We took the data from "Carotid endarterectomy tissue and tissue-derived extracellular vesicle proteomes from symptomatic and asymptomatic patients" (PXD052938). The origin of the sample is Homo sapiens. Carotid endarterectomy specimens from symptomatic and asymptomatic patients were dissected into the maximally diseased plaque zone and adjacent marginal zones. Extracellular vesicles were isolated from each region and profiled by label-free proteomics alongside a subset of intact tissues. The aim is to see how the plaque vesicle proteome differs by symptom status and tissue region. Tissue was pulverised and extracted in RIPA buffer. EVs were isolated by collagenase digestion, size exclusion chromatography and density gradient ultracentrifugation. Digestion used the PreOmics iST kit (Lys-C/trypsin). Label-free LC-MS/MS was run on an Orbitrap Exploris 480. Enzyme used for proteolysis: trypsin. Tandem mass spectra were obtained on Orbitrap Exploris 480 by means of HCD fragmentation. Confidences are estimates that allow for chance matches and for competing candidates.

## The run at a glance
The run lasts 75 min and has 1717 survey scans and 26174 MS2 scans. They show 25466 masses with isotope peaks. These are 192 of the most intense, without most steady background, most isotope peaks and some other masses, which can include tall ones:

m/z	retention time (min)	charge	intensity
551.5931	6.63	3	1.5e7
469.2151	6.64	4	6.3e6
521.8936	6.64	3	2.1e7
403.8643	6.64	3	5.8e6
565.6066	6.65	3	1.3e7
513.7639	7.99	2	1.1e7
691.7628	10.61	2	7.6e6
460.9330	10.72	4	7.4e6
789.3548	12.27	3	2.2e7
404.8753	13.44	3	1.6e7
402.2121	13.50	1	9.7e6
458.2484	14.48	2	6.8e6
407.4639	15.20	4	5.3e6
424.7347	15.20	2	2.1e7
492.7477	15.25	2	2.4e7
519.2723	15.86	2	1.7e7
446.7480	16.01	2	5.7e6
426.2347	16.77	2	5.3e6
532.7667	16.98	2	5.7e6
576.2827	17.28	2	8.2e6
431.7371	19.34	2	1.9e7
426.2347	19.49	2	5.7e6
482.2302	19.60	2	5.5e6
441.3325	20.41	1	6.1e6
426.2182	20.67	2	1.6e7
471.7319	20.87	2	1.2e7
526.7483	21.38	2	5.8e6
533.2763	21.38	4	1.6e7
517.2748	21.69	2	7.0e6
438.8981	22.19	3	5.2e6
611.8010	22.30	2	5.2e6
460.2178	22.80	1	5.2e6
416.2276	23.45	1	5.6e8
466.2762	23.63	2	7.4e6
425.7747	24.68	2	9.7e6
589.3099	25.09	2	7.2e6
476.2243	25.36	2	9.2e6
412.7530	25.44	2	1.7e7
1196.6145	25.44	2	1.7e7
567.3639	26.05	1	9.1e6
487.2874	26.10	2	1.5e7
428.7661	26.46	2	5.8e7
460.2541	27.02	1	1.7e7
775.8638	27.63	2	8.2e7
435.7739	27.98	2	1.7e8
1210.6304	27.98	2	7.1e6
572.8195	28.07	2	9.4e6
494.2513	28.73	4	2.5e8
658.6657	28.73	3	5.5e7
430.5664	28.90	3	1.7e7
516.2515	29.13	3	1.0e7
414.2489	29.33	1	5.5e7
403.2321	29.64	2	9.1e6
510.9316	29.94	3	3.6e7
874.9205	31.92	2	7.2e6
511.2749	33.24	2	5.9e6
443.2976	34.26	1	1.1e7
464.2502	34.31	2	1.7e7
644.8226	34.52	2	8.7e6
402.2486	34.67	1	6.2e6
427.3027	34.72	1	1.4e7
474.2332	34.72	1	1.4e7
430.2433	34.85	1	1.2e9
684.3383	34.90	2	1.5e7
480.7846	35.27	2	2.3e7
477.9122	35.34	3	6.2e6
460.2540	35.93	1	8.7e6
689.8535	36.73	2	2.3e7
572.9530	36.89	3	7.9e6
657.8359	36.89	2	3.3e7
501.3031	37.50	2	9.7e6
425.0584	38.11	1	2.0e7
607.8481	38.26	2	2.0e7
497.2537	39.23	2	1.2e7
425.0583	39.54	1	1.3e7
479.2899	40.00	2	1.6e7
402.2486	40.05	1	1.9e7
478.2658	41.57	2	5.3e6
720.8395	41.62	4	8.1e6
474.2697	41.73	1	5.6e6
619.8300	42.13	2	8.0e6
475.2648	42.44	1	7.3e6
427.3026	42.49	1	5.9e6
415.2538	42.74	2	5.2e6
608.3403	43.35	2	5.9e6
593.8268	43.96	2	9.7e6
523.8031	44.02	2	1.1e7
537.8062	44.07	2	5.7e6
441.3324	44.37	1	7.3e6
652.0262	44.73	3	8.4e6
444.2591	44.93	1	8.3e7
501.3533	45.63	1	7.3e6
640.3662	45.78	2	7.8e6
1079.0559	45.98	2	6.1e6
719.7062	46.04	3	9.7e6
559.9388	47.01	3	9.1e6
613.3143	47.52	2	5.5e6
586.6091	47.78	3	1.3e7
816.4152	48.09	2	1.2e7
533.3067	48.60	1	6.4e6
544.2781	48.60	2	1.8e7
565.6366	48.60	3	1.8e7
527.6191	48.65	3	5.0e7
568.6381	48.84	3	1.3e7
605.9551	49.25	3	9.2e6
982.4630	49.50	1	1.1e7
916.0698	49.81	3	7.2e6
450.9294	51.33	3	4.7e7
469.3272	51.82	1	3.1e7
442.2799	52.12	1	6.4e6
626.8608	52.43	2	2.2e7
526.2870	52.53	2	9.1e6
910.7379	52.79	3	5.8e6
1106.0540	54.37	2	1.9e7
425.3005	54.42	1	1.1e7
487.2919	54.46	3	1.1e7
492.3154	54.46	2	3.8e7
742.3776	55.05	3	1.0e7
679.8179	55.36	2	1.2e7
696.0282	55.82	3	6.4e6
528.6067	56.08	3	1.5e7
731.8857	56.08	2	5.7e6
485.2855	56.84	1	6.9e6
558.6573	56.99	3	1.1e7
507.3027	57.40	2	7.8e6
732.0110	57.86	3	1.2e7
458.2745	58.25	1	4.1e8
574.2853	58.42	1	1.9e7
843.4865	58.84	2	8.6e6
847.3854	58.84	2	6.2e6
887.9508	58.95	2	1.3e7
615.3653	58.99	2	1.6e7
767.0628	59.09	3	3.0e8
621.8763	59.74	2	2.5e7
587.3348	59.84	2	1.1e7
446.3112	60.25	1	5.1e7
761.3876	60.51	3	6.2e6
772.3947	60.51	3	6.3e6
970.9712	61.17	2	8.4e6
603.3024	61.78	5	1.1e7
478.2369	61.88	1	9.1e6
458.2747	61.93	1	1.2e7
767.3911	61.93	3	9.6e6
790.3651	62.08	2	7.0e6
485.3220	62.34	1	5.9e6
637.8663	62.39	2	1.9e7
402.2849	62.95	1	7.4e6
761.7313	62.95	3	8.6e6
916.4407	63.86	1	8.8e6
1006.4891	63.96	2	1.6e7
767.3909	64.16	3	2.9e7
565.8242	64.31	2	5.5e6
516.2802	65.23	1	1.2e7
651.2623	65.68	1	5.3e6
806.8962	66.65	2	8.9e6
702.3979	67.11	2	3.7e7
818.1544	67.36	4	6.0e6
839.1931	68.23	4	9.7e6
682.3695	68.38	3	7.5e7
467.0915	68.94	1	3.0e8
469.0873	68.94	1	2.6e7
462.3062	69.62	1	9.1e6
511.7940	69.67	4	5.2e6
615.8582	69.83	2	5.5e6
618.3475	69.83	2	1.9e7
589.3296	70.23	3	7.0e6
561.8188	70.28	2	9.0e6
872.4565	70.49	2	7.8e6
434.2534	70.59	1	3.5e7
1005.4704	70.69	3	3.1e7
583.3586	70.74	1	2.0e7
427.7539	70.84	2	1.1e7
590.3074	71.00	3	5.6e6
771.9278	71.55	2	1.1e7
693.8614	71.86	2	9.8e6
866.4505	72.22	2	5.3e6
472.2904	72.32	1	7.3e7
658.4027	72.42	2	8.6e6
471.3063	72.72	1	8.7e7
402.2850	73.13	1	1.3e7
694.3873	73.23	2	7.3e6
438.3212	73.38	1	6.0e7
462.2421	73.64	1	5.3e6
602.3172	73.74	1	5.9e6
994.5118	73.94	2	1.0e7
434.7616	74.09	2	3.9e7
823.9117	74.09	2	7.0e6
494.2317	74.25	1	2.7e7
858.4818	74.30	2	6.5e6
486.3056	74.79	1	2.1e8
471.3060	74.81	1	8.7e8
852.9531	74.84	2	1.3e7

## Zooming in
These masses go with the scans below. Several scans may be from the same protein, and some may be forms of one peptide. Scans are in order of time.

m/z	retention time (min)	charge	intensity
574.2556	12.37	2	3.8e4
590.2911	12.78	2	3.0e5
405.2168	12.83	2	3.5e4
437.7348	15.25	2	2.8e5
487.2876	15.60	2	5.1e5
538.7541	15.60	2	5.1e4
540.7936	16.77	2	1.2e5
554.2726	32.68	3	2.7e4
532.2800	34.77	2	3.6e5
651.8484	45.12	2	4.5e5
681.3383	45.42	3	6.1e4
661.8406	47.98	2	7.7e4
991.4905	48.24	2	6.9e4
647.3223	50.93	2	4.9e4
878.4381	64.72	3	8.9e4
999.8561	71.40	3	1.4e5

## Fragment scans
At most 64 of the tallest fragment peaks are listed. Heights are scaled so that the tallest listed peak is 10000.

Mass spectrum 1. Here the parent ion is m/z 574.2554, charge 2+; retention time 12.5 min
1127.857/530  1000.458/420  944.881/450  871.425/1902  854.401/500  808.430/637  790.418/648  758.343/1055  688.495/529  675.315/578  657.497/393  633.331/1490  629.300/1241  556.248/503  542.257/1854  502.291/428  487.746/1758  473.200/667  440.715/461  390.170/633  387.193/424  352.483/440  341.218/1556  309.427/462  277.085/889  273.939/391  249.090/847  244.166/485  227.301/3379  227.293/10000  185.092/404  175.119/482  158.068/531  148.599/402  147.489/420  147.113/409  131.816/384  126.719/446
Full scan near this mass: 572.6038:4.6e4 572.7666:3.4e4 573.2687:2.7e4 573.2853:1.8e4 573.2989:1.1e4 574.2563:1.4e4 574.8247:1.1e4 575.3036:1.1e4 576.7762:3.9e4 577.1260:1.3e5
Interpretation: M[Oxidation]ELERPGGNE
Confidence: 99%
Source protein: Fibrinogen alpha chain (FGA, P02671)
Assigned peaks:
y(5)+: 473.20
y(6)+: 629.30
y(7)+: 758.34
y(8)+: 871.43
b(2)+: 277.09
b(3)+: 390.17
b(5)+: 675.32
b(9)+: 1000.46
y(8)-NH3+: 854.40
a(2)+: 249.09
prec-CH4SO++: 542.26

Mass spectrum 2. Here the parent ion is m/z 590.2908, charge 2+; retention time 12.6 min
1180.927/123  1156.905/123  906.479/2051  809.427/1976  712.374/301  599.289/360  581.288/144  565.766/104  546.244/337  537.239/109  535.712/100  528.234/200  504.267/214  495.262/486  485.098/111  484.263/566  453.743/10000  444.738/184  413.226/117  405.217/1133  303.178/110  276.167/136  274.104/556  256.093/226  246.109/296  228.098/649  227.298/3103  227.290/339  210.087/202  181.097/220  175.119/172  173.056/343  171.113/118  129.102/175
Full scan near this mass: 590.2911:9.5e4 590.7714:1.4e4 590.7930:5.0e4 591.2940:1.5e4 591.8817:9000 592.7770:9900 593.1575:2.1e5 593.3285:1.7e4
Interpretation: DGTPPIDAHTR
Confidence: 99%
Source protein: Transforming growth factor-beta-induced protein ig-h3 (TGFBI, Q15582)
Assigned peaks:
y(1)+: 175.12
y(2)+: 276.17
y(3)+: 413.23
y(4)+: 484.26
y(5)+: 599.29
y(6)+: 712.37
y(7)+: 809.43
y(7)++: 405.22
y(8)+: 906.48
y(8)++: 453.74
y(9)++: 504.27
b(2)+: 173.06
b(3)+: 274.10
b(6)+: 581.29
y(8)-H2O++: 444.74
y(9)-H2O++: 495.26
b(3)-H2O+: 256.09
a(3)+: 246.11

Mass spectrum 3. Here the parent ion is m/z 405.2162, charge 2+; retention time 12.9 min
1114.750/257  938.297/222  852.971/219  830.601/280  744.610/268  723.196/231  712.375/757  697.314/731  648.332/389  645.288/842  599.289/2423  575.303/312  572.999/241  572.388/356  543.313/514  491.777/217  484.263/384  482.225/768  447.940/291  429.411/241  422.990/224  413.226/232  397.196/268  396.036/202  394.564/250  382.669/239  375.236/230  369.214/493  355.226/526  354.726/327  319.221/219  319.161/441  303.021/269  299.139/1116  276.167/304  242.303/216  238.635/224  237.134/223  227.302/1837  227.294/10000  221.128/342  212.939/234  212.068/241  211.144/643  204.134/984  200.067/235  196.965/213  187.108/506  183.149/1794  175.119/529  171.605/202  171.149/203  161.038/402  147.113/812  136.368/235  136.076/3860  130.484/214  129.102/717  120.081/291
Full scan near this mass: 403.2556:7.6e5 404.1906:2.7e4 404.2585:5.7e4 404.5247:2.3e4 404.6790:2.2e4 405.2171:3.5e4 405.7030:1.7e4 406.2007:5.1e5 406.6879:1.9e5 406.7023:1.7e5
Against scan 2, the neutral mass is about 370.15 Da lighter. The peaks in common include that scan's y(1)+, y(2)+, y(3)+, y(4)+, y(5)+ and y(6)+. Shifted by that mass: that scan's b(6)+ to 211.14 (b(2)+ here).
Interpretation: PIDAHTR
Confidence: 99%
Source protein: Transforming growth factor-beta-induced protein ig-h3 (TGFBI, Q15582)
Assigned peaks:
y(1)+: 175.12
y(2)+: 276.17
y(3)+: 413.23
y(4)+: 484.26
y(5)+: 599.29
y(6)+: 712.38
b(2)+: 211.14
a(2)+: 183.15

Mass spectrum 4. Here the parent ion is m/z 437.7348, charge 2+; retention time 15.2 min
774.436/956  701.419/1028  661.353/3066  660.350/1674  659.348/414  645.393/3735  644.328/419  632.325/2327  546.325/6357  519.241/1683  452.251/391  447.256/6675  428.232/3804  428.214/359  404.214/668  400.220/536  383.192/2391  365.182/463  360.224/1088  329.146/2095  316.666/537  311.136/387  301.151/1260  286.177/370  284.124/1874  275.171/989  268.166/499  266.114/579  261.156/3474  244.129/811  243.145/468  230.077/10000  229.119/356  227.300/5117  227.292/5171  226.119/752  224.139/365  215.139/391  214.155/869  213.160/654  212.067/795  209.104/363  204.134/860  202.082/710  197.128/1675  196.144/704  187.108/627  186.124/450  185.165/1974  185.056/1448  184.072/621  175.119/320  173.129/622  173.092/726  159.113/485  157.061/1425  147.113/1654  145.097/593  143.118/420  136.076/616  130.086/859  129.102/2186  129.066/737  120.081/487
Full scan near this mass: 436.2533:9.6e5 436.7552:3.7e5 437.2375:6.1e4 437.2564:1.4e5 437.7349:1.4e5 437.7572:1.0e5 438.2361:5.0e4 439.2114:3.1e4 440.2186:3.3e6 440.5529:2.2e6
Interpretation: N[Deamidated]NVVSVNK
Confidence: 55%
Other candidates: NN[Deamidated]VVSVNK 45%
Source protein: Transforming growth factor-beta-induced protein ig-h3 (TGFBI, Q15582)
Assigned peaks (best match):
y(1)+: 147.11
y(2)+: 261.16
y(3)+: 360.22
y(4)+: 447.26
y(5)+: 546.33
y(6)+: 645.39
b(2)+: 230.08
b(3)+: 329.15
b(4)+: 428.21
y(1)-H2O+: 129.10
y(1)-NH3+: 130.09
y(2)-H2O+: 243.15
y(2)-NH3+: 244.13
b(2)-H2O+: 212.07
b(3)-H2O+: 311.14
a(2)+: 202.08
a(3)+: 301.15
a(4)+: 400.22
int. VS-CO: 159.11
int. VS: 187.11
int. VVS-H2O: 268.17
int. VVS: 286.18

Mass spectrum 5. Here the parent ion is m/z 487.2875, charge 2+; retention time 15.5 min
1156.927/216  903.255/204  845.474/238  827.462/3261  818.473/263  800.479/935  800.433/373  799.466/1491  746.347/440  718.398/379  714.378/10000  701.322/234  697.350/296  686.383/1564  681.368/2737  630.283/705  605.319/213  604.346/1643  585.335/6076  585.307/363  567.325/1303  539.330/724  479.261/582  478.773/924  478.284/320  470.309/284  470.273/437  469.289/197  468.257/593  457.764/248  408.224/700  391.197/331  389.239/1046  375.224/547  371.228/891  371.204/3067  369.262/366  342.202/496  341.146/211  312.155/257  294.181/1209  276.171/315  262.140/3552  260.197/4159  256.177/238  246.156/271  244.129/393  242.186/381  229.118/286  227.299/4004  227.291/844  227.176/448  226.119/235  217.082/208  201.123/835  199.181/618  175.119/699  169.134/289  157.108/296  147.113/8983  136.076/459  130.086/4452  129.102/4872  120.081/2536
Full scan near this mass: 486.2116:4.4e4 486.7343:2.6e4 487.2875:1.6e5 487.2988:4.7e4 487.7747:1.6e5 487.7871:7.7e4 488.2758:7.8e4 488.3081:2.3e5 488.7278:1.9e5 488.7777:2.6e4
Interpretation: RVLTDELK
Confidence: 99%
Source protein: Transforming growth factor-beta-induced protein ig-h3 (TGFBI, Q15582)
Assigned peaks:
y(1)+: 147.11
y(2)+: 260.20
y(3)+: 389.24
y(5)+: 605.32
y(6)+: 718.40
b(2)+: 256.18
b(3)+: 369.26
b(4)+: 470.31
b(5)+: 585.34
b(6)+: 714.38
b(7)+: 827.46
y(1)-H2O+: 129.10
y(1)-NH3+: 130.09
y(2)-H2O+: 242.19
y(3)-H2O+: 371.23
y(7)-NH3+: 800.43
b(5)-H2O+: 567.33
b(6)-NH3+: 697.35
a(6)+: 686.38
a(7)+: 799.47
prec-H2O++: 478.28
prec-NH3++: 478.77
int. TD: 217.08

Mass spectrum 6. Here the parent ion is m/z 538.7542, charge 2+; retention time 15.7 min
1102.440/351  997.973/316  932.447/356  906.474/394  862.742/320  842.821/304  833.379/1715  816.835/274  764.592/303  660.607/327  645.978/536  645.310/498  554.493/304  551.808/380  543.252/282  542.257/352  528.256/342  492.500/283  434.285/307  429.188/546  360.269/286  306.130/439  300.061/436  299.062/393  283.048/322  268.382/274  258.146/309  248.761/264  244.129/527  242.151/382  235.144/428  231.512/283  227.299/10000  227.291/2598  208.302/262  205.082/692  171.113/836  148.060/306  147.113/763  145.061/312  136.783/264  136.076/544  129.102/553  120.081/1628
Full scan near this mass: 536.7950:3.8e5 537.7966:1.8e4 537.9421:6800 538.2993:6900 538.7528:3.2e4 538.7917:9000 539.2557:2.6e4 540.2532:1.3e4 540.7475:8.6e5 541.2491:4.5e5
Interpretation: SGVYQHVTGE
Confidence: 99%
Source protein: Cathepsin B (CTSB, P07858)
Assigned peaks:
y(1)+: 148.06
y(2)+: 205.08
y(3)+: 306.13
y(5)+: 542.26
y(7)+: 833.38
y(8)+: 932.45
b(2)+: 145.06
b(3)+: 244.13
Imm-Y: 136.08

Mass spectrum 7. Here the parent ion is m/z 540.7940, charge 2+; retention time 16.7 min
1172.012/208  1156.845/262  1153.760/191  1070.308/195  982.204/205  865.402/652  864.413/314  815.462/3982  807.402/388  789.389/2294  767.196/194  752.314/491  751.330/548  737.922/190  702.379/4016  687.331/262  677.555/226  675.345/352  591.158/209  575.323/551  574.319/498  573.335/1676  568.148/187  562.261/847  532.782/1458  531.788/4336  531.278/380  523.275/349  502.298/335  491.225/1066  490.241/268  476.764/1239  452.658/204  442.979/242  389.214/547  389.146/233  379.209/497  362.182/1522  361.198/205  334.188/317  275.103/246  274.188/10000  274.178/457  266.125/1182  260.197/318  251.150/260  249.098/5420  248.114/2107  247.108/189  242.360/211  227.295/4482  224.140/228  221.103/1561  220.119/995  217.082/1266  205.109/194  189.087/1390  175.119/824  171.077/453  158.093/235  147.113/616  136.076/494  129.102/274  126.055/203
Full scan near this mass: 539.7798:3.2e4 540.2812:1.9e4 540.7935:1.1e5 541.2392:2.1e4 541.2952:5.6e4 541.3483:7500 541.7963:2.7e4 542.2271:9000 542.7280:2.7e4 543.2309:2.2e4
Interpretation: QHIEAIDVR
Confidence: 99%
Source protein: Apolipoprotein B-100 (APOB, P04114)
Assigned peaks:
y(1)+: 175.12
y(2)+: 274.19
y(3)+: 389.21
y(4)+: 502.30
y(5)+: 573.34
y(6)+: 702.38
y(7)+: 815.46
y(8)++: 476.76
b(2)+: 266.13
b(3)+: 379.21
b(7)+: 807.40
y(1)-NH3+: 158.09
b(2)-H2O+: 248.11
b(2)-NH3+: 249.10
b(3)-H2O+: 361.20
b(3)-NH3+: 362.18
b(4)-H2O+: 490.24
b(4)-NH3+: 491.23
b(5)-NH3+: 562.26
b(6)-NH3+: 675.35
b(7)-H2O+: 789.39
prec-H2O++: 531.79
int. HI: 251.15

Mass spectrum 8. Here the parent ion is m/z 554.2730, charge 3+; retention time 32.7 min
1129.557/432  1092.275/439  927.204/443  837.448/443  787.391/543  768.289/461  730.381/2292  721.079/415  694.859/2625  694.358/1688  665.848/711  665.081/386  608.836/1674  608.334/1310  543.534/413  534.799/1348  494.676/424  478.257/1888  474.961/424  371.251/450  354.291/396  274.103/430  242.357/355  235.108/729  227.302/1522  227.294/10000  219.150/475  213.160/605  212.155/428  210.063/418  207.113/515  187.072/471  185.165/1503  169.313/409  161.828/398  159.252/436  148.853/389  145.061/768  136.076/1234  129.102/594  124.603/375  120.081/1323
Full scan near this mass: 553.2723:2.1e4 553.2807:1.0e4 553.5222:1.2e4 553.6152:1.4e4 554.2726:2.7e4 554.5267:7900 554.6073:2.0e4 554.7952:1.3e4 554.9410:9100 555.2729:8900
Interpretation: SGEGDFLAEGGGVRGPR
Confidence: 90%
Source protein: Fibrinogen alpha chain (FGA, P02671)
Assigned peaks:
y(10)++: 478.26
y(11)++: 534.80
y(12)++: 608.33
y(13)++: 665.85
y(14)++: 694.36
y(16)++: 787.39
b(2)+: 145.06
b(3)+: 274.10
Imm-F: 120.08
y(12)++ M+1: 608.84
y(14)++ M+1: 694.86

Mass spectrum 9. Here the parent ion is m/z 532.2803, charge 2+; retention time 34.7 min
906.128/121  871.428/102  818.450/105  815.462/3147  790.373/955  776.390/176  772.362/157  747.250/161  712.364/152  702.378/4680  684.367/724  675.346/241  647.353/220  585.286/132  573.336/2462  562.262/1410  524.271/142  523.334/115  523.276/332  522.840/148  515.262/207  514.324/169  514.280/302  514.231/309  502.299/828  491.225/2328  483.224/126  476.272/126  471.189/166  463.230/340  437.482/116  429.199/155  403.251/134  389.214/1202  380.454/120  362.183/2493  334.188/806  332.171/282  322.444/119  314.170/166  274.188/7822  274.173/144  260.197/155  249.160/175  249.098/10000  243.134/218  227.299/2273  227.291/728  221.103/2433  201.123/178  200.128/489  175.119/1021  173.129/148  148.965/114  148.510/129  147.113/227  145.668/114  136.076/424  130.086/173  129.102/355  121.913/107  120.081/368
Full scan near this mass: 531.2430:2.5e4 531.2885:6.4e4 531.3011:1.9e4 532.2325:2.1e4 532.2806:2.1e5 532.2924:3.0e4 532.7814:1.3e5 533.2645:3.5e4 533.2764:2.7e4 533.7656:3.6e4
Relative to scan 7, the neutral mass is about 17.03 Da lighter. Recurring here: that scan's y(1)+, y(2)+, y(3)+, y(4)+, y(5)+, y(6)+ and y(7)+. Moved by the same mass: that scan's b(2)+ to 249.10, b(3)+ to 362.18, b(7)+ to 790.37.
Interpretation: [Gln->pyro-Glu]-QHIEAIDVR
Confidence: 99%
Source protein: Apolipoprotein B-100 (APOB, P04114)
Assigned peaks:
y(1)+: 175.12
y(2)+: 274.19
y(3)+: 389.21
y(4)+: 502.30
y(5)+: 573.34
y(6)+: 702.38
y(7)+: 815.46
b(2)+: 249.10
b(3)+: 362.18
b(4)+: 491.23
b(5)+: 562.26
b(6)+: 675.35
b(7)+: 790.37
y(6)-H2O+: 684.37
b(7)-H2O+: 772.36
b(8)-H2O+: 871.43
a(2)+: 221.10
a(3)+: 334.19
a(4)+: 463.23
a(6)+: 647.35
prec-H2O++: 523.28
int. IE: 243.13
int. IEA: 314.17
int. EAID: 429.20

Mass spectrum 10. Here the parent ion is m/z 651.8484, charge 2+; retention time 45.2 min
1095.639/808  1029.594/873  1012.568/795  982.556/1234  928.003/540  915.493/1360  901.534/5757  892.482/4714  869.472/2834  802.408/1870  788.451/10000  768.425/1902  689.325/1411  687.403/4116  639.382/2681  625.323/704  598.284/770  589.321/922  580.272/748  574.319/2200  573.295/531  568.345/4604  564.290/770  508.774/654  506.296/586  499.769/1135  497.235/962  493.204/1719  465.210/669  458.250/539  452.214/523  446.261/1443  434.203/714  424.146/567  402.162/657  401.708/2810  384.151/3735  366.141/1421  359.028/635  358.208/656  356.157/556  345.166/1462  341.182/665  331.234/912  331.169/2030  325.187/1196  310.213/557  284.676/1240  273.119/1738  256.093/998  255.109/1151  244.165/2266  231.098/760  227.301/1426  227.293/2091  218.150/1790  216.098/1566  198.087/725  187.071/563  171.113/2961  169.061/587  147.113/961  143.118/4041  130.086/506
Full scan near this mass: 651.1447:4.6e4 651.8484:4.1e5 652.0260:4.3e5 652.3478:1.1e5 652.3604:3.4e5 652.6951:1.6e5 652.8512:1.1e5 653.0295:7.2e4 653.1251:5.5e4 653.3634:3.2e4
Interpretation: EGSQLTLQDLAK
Confidence: 99%
Source protein: Glutathione hydrolase 5 proenzyme (GGT5, P36269)
Assigned peaks:
y(1)+: 147.11
y(2)+: 218.15
y(3)+: 331.23
y(4)+: 446.26
y(5)+: 574.32
y(6)+: 687.40
y(7)+: 788.45
y(8)+: 901.53
y(9)+: 1029.59
b(2)+: 187.07
b(4)+: 402.16
y(1)-NH3+: 130.09
y(9)-NH3+: 1012.57
y(9)-H2O++: 506.30
b(2)-H2O+: 169.06
b(3)-H2O+: 256.09
b(4)-H2O+: 384.15
b(5)-H2O+: 497.24
b(6)-H2O+: 598.28
int. GSQ-H2O: 255.11
int. GSQ: 273.12
Probably mixed in: VAPEEHPVLLTEAPLNPK (3+, m/z 652.03): b(2)+ 171.11, y(2)+ 244.17, y(3)+ 358.21, y(5)+ 568.35, y(6)+ 639.38, y(7)+ 768.43, y(8)+ 869.47, y(9)+ 982.56, y(10)+ 1095.64

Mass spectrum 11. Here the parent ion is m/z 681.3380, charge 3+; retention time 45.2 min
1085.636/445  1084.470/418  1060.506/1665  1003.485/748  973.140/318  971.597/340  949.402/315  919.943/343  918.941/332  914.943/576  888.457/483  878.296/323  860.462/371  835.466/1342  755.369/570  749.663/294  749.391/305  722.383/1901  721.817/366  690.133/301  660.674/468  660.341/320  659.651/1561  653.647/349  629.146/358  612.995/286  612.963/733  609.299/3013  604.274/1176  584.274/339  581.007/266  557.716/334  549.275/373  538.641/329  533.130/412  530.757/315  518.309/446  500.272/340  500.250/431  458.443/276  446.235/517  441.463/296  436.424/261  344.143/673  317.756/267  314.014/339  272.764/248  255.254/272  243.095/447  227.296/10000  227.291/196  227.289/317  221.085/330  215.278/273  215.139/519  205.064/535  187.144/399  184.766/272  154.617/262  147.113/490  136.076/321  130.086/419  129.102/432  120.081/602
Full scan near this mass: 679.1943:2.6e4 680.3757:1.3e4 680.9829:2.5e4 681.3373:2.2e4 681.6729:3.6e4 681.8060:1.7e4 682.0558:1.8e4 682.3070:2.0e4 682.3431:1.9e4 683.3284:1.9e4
Interpretation: ITFRPDSADGM[Oxidation]LLYNGQK
Confidence: 99%
Source protein: Basement membrane-specific heparan sulfate proteoglycan core protein (HSPG2, P98160)
Assigned peaks:
y(1)+: 147.11
y(4)+: 446.24
y(5)+: 609.30
y(6)+: 722.38
y(7)+: 835.47
b(2)+: 215.14
b(4)+: 518.31
b(8)+: 888.46
b(9)+: 1003.49
b(10)+: 1060.51
b(10)++: 530.76
b(11)++: 604.27
y(1)-H2O+: 129.10
y(1)-NH3+: 130.09
a(2)+: 187.14
a(8)+: 860.46
Imm-F: 120.08
Imm-Y: 136.08

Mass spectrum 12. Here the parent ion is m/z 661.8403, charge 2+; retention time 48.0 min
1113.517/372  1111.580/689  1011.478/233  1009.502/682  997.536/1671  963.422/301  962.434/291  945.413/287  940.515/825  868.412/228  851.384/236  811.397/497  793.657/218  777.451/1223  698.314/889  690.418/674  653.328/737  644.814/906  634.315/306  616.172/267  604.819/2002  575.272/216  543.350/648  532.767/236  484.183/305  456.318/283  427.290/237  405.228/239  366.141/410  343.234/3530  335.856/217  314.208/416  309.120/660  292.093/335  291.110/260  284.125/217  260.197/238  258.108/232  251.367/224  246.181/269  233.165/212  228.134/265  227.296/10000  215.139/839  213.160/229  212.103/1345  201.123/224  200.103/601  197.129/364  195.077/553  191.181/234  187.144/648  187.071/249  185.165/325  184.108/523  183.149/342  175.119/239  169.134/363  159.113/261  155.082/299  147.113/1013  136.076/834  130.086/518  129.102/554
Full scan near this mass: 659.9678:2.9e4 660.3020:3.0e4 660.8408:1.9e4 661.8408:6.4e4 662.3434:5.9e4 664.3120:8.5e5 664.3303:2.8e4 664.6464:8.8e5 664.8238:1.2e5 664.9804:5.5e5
Interpretation: NPNGYSFSIPVK
Confidence: 99%
Source protein: Apolipoprotein B-100 (APOB, P04114)
Assigned peaks:
y(1)+: 147.11
y(2)+: 246.18
y(3)+: 343.23
y(4)+: 456.32
y(5)+: 543.35
y(6)+: 690.42
y(7)+: 777.45
y(8)+: 940.52
y(9)+: 997.54
y(10)+: 1111.58
y(11)++: 604.82
b(2)+: 212.10
y(1)-H2O+: 129.10
y(1)-NH3+: 130.09
b(2)-NH3+: 195.08
b(3)-NH3+: 309.12
b(4)-NH3+: 366.14
b(9)-H2O+: 962.43
b(9)-NH3+: 963.42
a(2)+: 184.11
prec-NH3++: 653.33
int. PV-CO: 169.13
int. PV: 197.13
int. SI: 201.12
Imm-Y: 136.08

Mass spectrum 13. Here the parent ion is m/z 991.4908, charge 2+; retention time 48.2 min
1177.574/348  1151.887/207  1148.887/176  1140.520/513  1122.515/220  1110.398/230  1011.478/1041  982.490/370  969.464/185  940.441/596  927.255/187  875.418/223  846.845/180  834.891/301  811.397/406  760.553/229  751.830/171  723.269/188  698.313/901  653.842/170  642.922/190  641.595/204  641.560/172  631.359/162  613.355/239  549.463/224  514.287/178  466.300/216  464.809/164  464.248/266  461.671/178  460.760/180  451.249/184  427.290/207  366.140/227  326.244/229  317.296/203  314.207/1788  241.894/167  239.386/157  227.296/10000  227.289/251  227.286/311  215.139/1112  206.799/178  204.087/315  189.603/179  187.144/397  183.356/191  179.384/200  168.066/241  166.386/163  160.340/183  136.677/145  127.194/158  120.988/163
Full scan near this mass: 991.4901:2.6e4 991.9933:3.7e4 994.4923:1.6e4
Interpretation: TLVLGEGATEAEISM[Oxidation]TSTR
Confidence: 99%
Source protein: Protein AMBP (AMBP, P02760)
Assigned peaks:
y(4)+: 464.25
y(6)+: 698.31
y(7)+: 811.40
y(8)+: 940.44
y(9)+: 1011.48
y(10)+: 1140.52
y(16)++: 834.89
b(2)+: 215.14
b(3)+: 314.21
b(4)+: 427.29
b(6)+: 613.36
y(10)-H2O+: 1122.52
y(11)-CH4SO+: 1177.57
y(17)-H2O++: 875.42
b(5)-H2O+: 466.30
a(2)+: 187.14
prec-H2O++: 982.49
int. LVL: 326.24

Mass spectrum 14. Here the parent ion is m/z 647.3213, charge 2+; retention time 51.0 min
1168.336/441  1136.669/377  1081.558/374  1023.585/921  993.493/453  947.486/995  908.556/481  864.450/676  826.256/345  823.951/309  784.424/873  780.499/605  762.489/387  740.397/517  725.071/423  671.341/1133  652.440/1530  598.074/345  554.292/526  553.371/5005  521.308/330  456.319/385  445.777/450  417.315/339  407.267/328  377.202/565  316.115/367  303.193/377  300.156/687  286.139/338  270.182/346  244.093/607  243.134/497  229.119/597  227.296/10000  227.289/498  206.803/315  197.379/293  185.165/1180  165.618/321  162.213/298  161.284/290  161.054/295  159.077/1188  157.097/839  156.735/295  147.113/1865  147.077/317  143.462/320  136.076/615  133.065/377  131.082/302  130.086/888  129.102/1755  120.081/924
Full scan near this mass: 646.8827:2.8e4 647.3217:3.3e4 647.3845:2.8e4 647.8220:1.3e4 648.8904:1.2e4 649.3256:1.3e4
Interpretation: TGSTYIFFTEK
Confidence: 99%
Source protein: Platelet-derived growth factor receptor-like protein (PDGFRL, Q15198)
Assigned peaks:
y(1)+: 147.11
y(3)+: 377.20
y(5)+: 671.34
y(6)+: 784.42
y(7)+: 947.49
b(2)+: 159.08
y(1)-H2O+: 129.10
y(1)-NH3+: 130.09
a(2)+: 131.08
Imm-F: 120.08
Imm-Y: 136.08
Probably mixed in: GVLDQQVPPLVK (2+, m/z 646.88): b(2)+ 157.10, b(3)+ 270.18, y(4)+ 456.32, y(5)+ 553.37, y(6)+ 652.44, b(7)+ 740.40, y(7)+ 780.50, y(8)+ 908.56, y(9)+ 1023.59, y(10)+ 1136.67

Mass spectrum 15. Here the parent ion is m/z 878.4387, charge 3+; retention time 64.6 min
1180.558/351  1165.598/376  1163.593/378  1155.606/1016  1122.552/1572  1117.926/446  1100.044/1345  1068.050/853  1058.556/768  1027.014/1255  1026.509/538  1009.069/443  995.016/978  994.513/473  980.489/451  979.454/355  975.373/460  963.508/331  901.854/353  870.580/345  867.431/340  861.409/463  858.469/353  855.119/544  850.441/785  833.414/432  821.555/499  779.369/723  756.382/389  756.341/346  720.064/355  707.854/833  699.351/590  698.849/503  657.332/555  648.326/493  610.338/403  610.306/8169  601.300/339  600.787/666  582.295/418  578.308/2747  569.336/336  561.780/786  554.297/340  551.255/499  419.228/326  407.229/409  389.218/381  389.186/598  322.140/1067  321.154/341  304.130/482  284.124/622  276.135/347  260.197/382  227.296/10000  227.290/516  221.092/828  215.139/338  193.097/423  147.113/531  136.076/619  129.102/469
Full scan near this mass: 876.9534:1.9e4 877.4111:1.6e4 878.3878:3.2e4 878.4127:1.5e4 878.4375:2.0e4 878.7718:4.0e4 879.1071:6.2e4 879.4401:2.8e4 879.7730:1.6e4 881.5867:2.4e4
Interpretation: YGTLFTM[Oxidation]DRVLTPPMGTVM[Dioxidation]DVLK
Confidence: 55%
Other candidates: YGTLFTM[Oxidation]DRVLTPPM[Dioxidation]GTVMDVLK 30%
Source protein: Transforming growth factor-beta-induced protein ig-h3 (TGFBI, Q15582)
Assigned peaks (best match):
y(1)+: 147.11
y(2)+: 260.20
y(7)++: 419.23
y(10)+: 1122.55
y(10)++: 561.78
y(11)++: 610.31
y(18)++: 1026.51
y(19)++: 1100.04
b(2)+: 221.09
b(3)+: 322.14
b(5)+: 582.30
b(9)++: 551.26
b(10)++: 600.79
b(11)++: 657.33
b(12)++: 707.85
b(13)++: 756.38
y(1)-H2O+: 129.10
y(11)-H2O++: 601.30
y(18)-CH4SO++: 994.51
y(19)-CH4SO++: 1068.05
b(3)-H2O+: 304.13
b(11)-H2O++: 648.33
b(12)-H2O++: 698.85
a(2)+: 193.10
a(5)+: 554.30
int. TL: 215.14
int. MGTV: 389.19
Imm-Y: 136.08
b(12)-H2O++ M+1: 699.35
y(18)-CH4SO++ M+1: 995.02
y(18)++ M+1: 1027.01

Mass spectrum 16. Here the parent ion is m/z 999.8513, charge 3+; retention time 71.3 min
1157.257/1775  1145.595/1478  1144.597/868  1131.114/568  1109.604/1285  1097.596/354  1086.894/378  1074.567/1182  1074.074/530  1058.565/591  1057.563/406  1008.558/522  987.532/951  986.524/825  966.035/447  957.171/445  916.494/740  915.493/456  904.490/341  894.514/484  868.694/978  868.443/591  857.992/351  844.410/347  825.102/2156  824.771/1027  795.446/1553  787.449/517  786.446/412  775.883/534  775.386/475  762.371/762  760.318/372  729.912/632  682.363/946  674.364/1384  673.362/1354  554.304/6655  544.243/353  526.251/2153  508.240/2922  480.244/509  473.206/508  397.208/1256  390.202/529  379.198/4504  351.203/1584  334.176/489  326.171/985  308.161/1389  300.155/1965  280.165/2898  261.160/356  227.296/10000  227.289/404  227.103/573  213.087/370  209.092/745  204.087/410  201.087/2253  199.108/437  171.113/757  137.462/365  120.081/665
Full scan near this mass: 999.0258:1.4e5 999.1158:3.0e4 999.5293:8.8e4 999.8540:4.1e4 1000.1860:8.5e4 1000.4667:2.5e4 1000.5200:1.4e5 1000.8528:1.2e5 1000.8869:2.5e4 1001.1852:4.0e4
Interpretation: EPVAEPDIM[Oxidation]ATNGVVHVITNVLQPPANR
Confidence: 90%
Source protein: Transforming growth factor-beta-induced protein ig-h3 (TGFBI, Q15582)
Assigned peaks:
y(5)+: 554.30
y(6)+: 682.36
y(7)+: 795.45
y(8)+: 894.51
y(9)+: 1008.56
y(10)+: 1109.60
y(13)++: 729.91
y(20)++: 1074.07
b(2)+: 227.10
b(3)+: 326.17
b(4)+: 397.21
b(5)+: 526.25
b(2)-H2O+: 209.09
b(3)-H2O+: 308.16
b(4)-H2O+: 379.20
b(5)-H2O+: 508.24
a(2)+: 199.11
int. VAE: 300.16
int. PDIM[Oxidation]: 473.21
int. PDIM[Oxidation]A: 544.24
y(20)++ M+1: 1074.57

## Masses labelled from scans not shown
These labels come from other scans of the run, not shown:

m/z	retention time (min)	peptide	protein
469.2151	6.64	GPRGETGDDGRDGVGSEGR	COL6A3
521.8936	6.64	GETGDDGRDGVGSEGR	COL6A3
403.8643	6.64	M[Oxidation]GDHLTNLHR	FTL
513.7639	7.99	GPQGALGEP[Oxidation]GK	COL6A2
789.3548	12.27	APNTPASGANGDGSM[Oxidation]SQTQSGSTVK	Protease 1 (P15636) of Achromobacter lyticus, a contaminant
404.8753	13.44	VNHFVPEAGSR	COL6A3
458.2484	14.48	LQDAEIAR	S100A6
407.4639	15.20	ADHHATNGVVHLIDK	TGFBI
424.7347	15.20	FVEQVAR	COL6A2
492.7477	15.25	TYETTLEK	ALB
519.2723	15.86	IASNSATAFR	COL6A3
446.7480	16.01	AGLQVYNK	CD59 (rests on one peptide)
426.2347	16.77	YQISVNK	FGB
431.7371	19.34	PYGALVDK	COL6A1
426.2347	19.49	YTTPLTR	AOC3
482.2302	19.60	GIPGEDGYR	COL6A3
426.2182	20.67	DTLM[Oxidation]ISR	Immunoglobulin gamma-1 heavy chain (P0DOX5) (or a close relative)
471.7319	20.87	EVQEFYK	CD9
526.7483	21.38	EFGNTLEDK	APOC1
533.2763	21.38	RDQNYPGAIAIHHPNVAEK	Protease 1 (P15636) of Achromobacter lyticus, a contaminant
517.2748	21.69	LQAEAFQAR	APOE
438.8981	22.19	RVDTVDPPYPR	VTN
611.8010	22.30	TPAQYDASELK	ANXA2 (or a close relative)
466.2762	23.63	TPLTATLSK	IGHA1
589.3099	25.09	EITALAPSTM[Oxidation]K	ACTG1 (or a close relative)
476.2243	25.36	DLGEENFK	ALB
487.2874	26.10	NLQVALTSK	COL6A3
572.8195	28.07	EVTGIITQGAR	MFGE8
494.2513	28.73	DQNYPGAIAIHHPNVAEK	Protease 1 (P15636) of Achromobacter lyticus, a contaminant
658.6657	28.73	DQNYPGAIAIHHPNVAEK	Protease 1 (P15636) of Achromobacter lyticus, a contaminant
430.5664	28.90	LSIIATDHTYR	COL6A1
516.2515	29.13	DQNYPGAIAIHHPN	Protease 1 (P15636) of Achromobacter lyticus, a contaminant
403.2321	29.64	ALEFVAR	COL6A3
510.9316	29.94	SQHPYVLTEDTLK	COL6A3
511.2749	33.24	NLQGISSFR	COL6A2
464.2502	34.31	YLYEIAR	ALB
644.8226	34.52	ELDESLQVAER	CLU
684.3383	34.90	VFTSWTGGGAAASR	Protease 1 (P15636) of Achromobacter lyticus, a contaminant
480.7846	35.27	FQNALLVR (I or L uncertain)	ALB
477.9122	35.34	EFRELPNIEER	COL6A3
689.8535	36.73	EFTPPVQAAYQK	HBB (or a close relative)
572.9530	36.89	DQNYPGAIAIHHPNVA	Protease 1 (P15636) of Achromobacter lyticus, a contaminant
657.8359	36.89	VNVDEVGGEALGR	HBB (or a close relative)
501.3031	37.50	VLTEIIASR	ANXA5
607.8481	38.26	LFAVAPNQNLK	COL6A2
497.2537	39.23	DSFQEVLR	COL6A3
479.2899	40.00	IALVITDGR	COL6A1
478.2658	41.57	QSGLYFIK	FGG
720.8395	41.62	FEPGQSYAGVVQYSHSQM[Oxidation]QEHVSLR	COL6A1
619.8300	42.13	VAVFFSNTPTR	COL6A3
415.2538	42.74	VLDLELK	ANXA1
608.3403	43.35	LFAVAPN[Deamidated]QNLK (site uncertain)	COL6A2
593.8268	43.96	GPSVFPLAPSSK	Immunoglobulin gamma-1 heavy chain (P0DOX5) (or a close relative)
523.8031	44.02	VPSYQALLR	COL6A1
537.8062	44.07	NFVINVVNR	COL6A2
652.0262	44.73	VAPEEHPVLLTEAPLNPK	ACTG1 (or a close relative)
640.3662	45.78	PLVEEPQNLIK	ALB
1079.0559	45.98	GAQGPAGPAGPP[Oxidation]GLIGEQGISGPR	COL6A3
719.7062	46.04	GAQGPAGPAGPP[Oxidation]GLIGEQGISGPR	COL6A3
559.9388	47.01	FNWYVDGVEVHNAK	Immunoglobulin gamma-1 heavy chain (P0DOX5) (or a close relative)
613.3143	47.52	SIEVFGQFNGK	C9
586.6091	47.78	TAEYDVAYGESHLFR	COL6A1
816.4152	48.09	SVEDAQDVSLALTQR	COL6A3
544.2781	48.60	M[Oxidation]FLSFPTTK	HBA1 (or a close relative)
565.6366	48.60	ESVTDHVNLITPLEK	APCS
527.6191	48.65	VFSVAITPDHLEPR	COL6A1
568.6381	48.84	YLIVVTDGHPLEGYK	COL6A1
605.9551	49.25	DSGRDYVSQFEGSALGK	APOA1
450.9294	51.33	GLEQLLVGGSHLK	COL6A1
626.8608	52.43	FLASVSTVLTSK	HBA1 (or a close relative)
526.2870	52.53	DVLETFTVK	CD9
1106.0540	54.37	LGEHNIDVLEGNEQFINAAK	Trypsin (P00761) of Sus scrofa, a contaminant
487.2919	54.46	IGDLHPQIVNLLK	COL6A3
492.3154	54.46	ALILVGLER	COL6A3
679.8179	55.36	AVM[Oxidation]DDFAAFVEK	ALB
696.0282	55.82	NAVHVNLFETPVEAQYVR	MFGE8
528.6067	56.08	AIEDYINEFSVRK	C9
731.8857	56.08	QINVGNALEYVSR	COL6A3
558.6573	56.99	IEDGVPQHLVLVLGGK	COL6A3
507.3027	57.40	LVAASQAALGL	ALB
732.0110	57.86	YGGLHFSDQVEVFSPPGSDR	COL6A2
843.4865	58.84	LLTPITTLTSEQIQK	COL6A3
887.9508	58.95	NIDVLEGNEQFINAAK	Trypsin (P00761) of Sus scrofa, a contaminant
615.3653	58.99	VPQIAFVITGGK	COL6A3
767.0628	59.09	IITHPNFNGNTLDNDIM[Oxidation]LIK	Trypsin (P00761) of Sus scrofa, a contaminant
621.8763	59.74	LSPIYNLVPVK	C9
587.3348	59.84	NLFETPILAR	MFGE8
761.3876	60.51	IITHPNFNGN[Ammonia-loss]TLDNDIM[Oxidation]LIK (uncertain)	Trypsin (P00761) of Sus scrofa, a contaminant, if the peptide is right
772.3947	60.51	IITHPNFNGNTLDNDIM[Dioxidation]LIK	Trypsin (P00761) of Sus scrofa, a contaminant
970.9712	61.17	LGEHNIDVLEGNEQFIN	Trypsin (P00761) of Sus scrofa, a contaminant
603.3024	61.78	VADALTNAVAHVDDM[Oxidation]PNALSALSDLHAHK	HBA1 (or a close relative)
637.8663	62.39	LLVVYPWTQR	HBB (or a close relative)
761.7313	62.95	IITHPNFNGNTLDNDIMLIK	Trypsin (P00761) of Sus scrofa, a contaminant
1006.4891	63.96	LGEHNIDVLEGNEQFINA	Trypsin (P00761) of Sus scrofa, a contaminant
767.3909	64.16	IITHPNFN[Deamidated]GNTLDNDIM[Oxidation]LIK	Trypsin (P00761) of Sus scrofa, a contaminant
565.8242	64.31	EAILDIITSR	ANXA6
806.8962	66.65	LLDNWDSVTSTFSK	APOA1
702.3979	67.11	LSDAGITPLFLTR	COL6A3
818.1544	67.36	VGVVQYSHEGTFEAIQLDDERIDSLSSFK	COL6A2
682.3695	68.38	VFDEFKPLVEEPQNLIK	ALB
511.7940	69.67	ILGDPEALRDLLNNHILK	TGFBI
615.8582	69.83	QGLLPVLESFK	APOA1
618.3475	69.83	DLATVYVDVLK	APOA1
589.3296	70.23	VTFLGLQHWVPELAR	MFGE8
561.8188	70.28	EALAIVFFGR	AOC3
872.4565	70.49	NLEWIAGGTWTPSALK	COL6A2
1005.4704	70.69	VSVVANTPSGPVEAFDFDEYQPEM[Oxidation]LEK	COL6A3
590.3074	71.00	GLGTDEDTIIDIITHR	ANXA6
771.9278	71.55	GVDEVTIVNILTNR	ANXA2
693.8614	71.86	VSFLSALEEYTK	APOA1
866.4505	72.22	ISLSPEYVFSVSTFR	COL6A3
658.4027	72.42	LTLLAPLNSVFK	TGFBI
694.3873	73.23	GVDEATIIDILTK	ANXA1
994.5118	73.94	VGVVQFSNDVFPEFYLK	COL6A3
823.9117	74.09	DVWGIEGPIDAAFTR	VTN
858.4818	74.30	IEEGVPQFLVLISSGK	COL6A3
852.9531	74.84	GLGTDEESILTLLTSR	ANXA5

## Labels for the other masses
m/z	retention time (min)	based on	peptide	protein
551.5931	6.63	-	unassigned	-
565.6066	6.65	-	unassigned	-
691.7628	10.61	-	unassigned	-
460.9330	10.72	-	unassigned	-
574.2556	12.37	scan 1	M[Oxidation]ELERPGGNE	FGA
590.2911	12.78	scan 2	DGTPPIDAHTR	TGFBI
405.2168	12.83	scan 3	PIDAHTR	TGFBI
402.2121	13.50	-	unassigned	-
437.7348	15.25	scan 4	N[Deamidated]NVVSVNK (site uncertain)	TGFBI
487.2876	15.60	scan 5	RVLTDELK	TGFBI
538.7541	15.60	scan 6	SGVYQHVTGE	CTSB
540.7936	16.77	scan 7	QHIEAIDVR	APOB
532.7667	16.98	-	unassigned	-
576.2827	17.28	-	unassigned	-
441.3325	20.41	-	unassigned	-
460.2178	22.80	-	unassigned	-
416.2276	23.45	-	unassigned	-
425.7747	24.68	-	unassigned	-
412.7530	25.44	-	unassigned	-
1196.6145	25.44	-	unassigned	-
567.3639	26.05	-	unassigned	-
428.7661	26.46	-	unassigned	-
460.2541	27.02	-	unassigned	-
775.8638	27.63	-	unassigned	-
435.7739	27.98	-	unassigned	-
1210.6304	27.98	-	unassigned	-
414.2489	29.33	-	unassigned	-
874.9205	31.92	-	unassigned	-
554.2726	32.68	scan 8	SGEGDFLAEGGGVRGPR	FGA
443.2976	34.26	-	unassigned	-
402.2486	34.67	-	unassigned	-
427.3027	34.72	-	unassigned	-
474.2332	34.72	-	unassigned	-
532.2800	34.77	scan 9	[Gln->pyro-Glu]-QHIEAIDVR	APOB
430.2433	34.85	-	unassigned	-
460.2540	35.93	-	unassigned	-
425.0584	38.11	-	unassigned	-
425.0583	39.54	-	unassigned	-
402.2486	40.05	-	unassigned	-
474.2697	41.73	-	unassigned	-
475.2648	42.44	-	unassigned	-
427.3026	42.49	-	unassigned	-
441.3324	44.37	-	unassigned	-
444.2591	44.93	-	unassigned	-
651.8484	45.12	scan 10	EGSQLTLQDLAK	GGT5
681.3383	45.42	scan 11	ITFRPDSADGM[Oxidation]LLYNGQK	HSPG2
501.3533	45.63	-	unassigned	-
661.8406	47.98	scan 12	NPNGYSFSIPVK	APOB
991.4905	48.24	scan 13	TLVLGEGATEAEISM[Oxidation]TSTR	AMBP
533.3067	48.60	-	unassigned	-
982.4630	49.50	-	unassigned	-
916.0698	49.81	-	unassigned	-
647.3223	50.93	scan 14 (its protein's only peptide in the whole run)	TGSTYIFFTEK	PDGFRL (rests on one peptide)
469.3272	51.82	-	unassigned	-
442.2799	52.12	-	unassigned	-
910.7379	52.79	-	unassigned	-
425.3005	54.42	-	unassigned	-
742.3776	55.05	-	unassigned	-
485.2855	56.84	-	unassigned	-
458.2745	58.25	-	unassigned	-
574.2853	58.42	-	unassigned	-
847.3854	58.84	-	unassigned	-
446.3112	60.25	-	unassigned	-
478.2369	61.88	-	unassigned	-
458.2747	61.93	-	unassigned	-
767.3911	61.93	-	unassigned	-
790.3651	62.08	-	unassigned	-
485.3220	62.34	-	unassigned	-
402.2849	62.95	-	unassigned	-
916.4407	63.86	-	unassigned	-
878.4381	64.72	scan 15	YGTLFTM[Oxidation]DRVLTPPMGTVM[Dioxidation]DVLK (site uncertain)	TGFBI
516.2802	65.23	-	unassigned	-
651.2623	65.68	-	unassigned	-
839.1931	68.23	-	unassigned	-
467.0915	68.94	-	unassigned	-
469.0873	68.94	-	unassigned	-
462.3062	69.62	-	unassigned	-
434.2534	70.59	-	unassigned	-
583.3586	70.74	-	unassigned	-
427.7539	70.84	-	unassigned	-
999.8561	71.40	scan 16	EPVAEPDIM[Oxidation]ATNGVVHVITNVLQPPANR	TGFBI
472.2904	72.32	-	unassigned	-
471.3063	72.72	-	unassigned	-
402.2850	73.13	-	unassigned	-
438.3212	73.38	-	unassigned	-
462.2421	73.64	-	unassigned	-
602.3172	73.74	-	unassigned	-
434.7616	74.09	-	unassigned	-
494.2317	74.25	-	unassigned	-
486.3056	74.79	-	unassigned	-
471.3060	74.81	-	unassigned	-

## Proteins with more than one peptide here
- Scans 1 and 8: 2 peptides of Fibrinogen alpha chain (FGA, P02671). These scans cover residues 22-38 and 259-268 of its 866 residues.
- Scans 2, 3, 4, 5, 15 and 16: 6 peptides of Transforming growth factor-beta-induced protein ig-h3 (TGFBI, Q15582). These scans cover residues 179-186, 422-432, 488-510 and 603-638 of its 683 residues.
- Scans 7, 9 and 12: 2 peptides of Apolipoprotein B-100 (APOB, P04114). These scans cover residues 2287-2295 and 3713-3724 of its 4563 residues.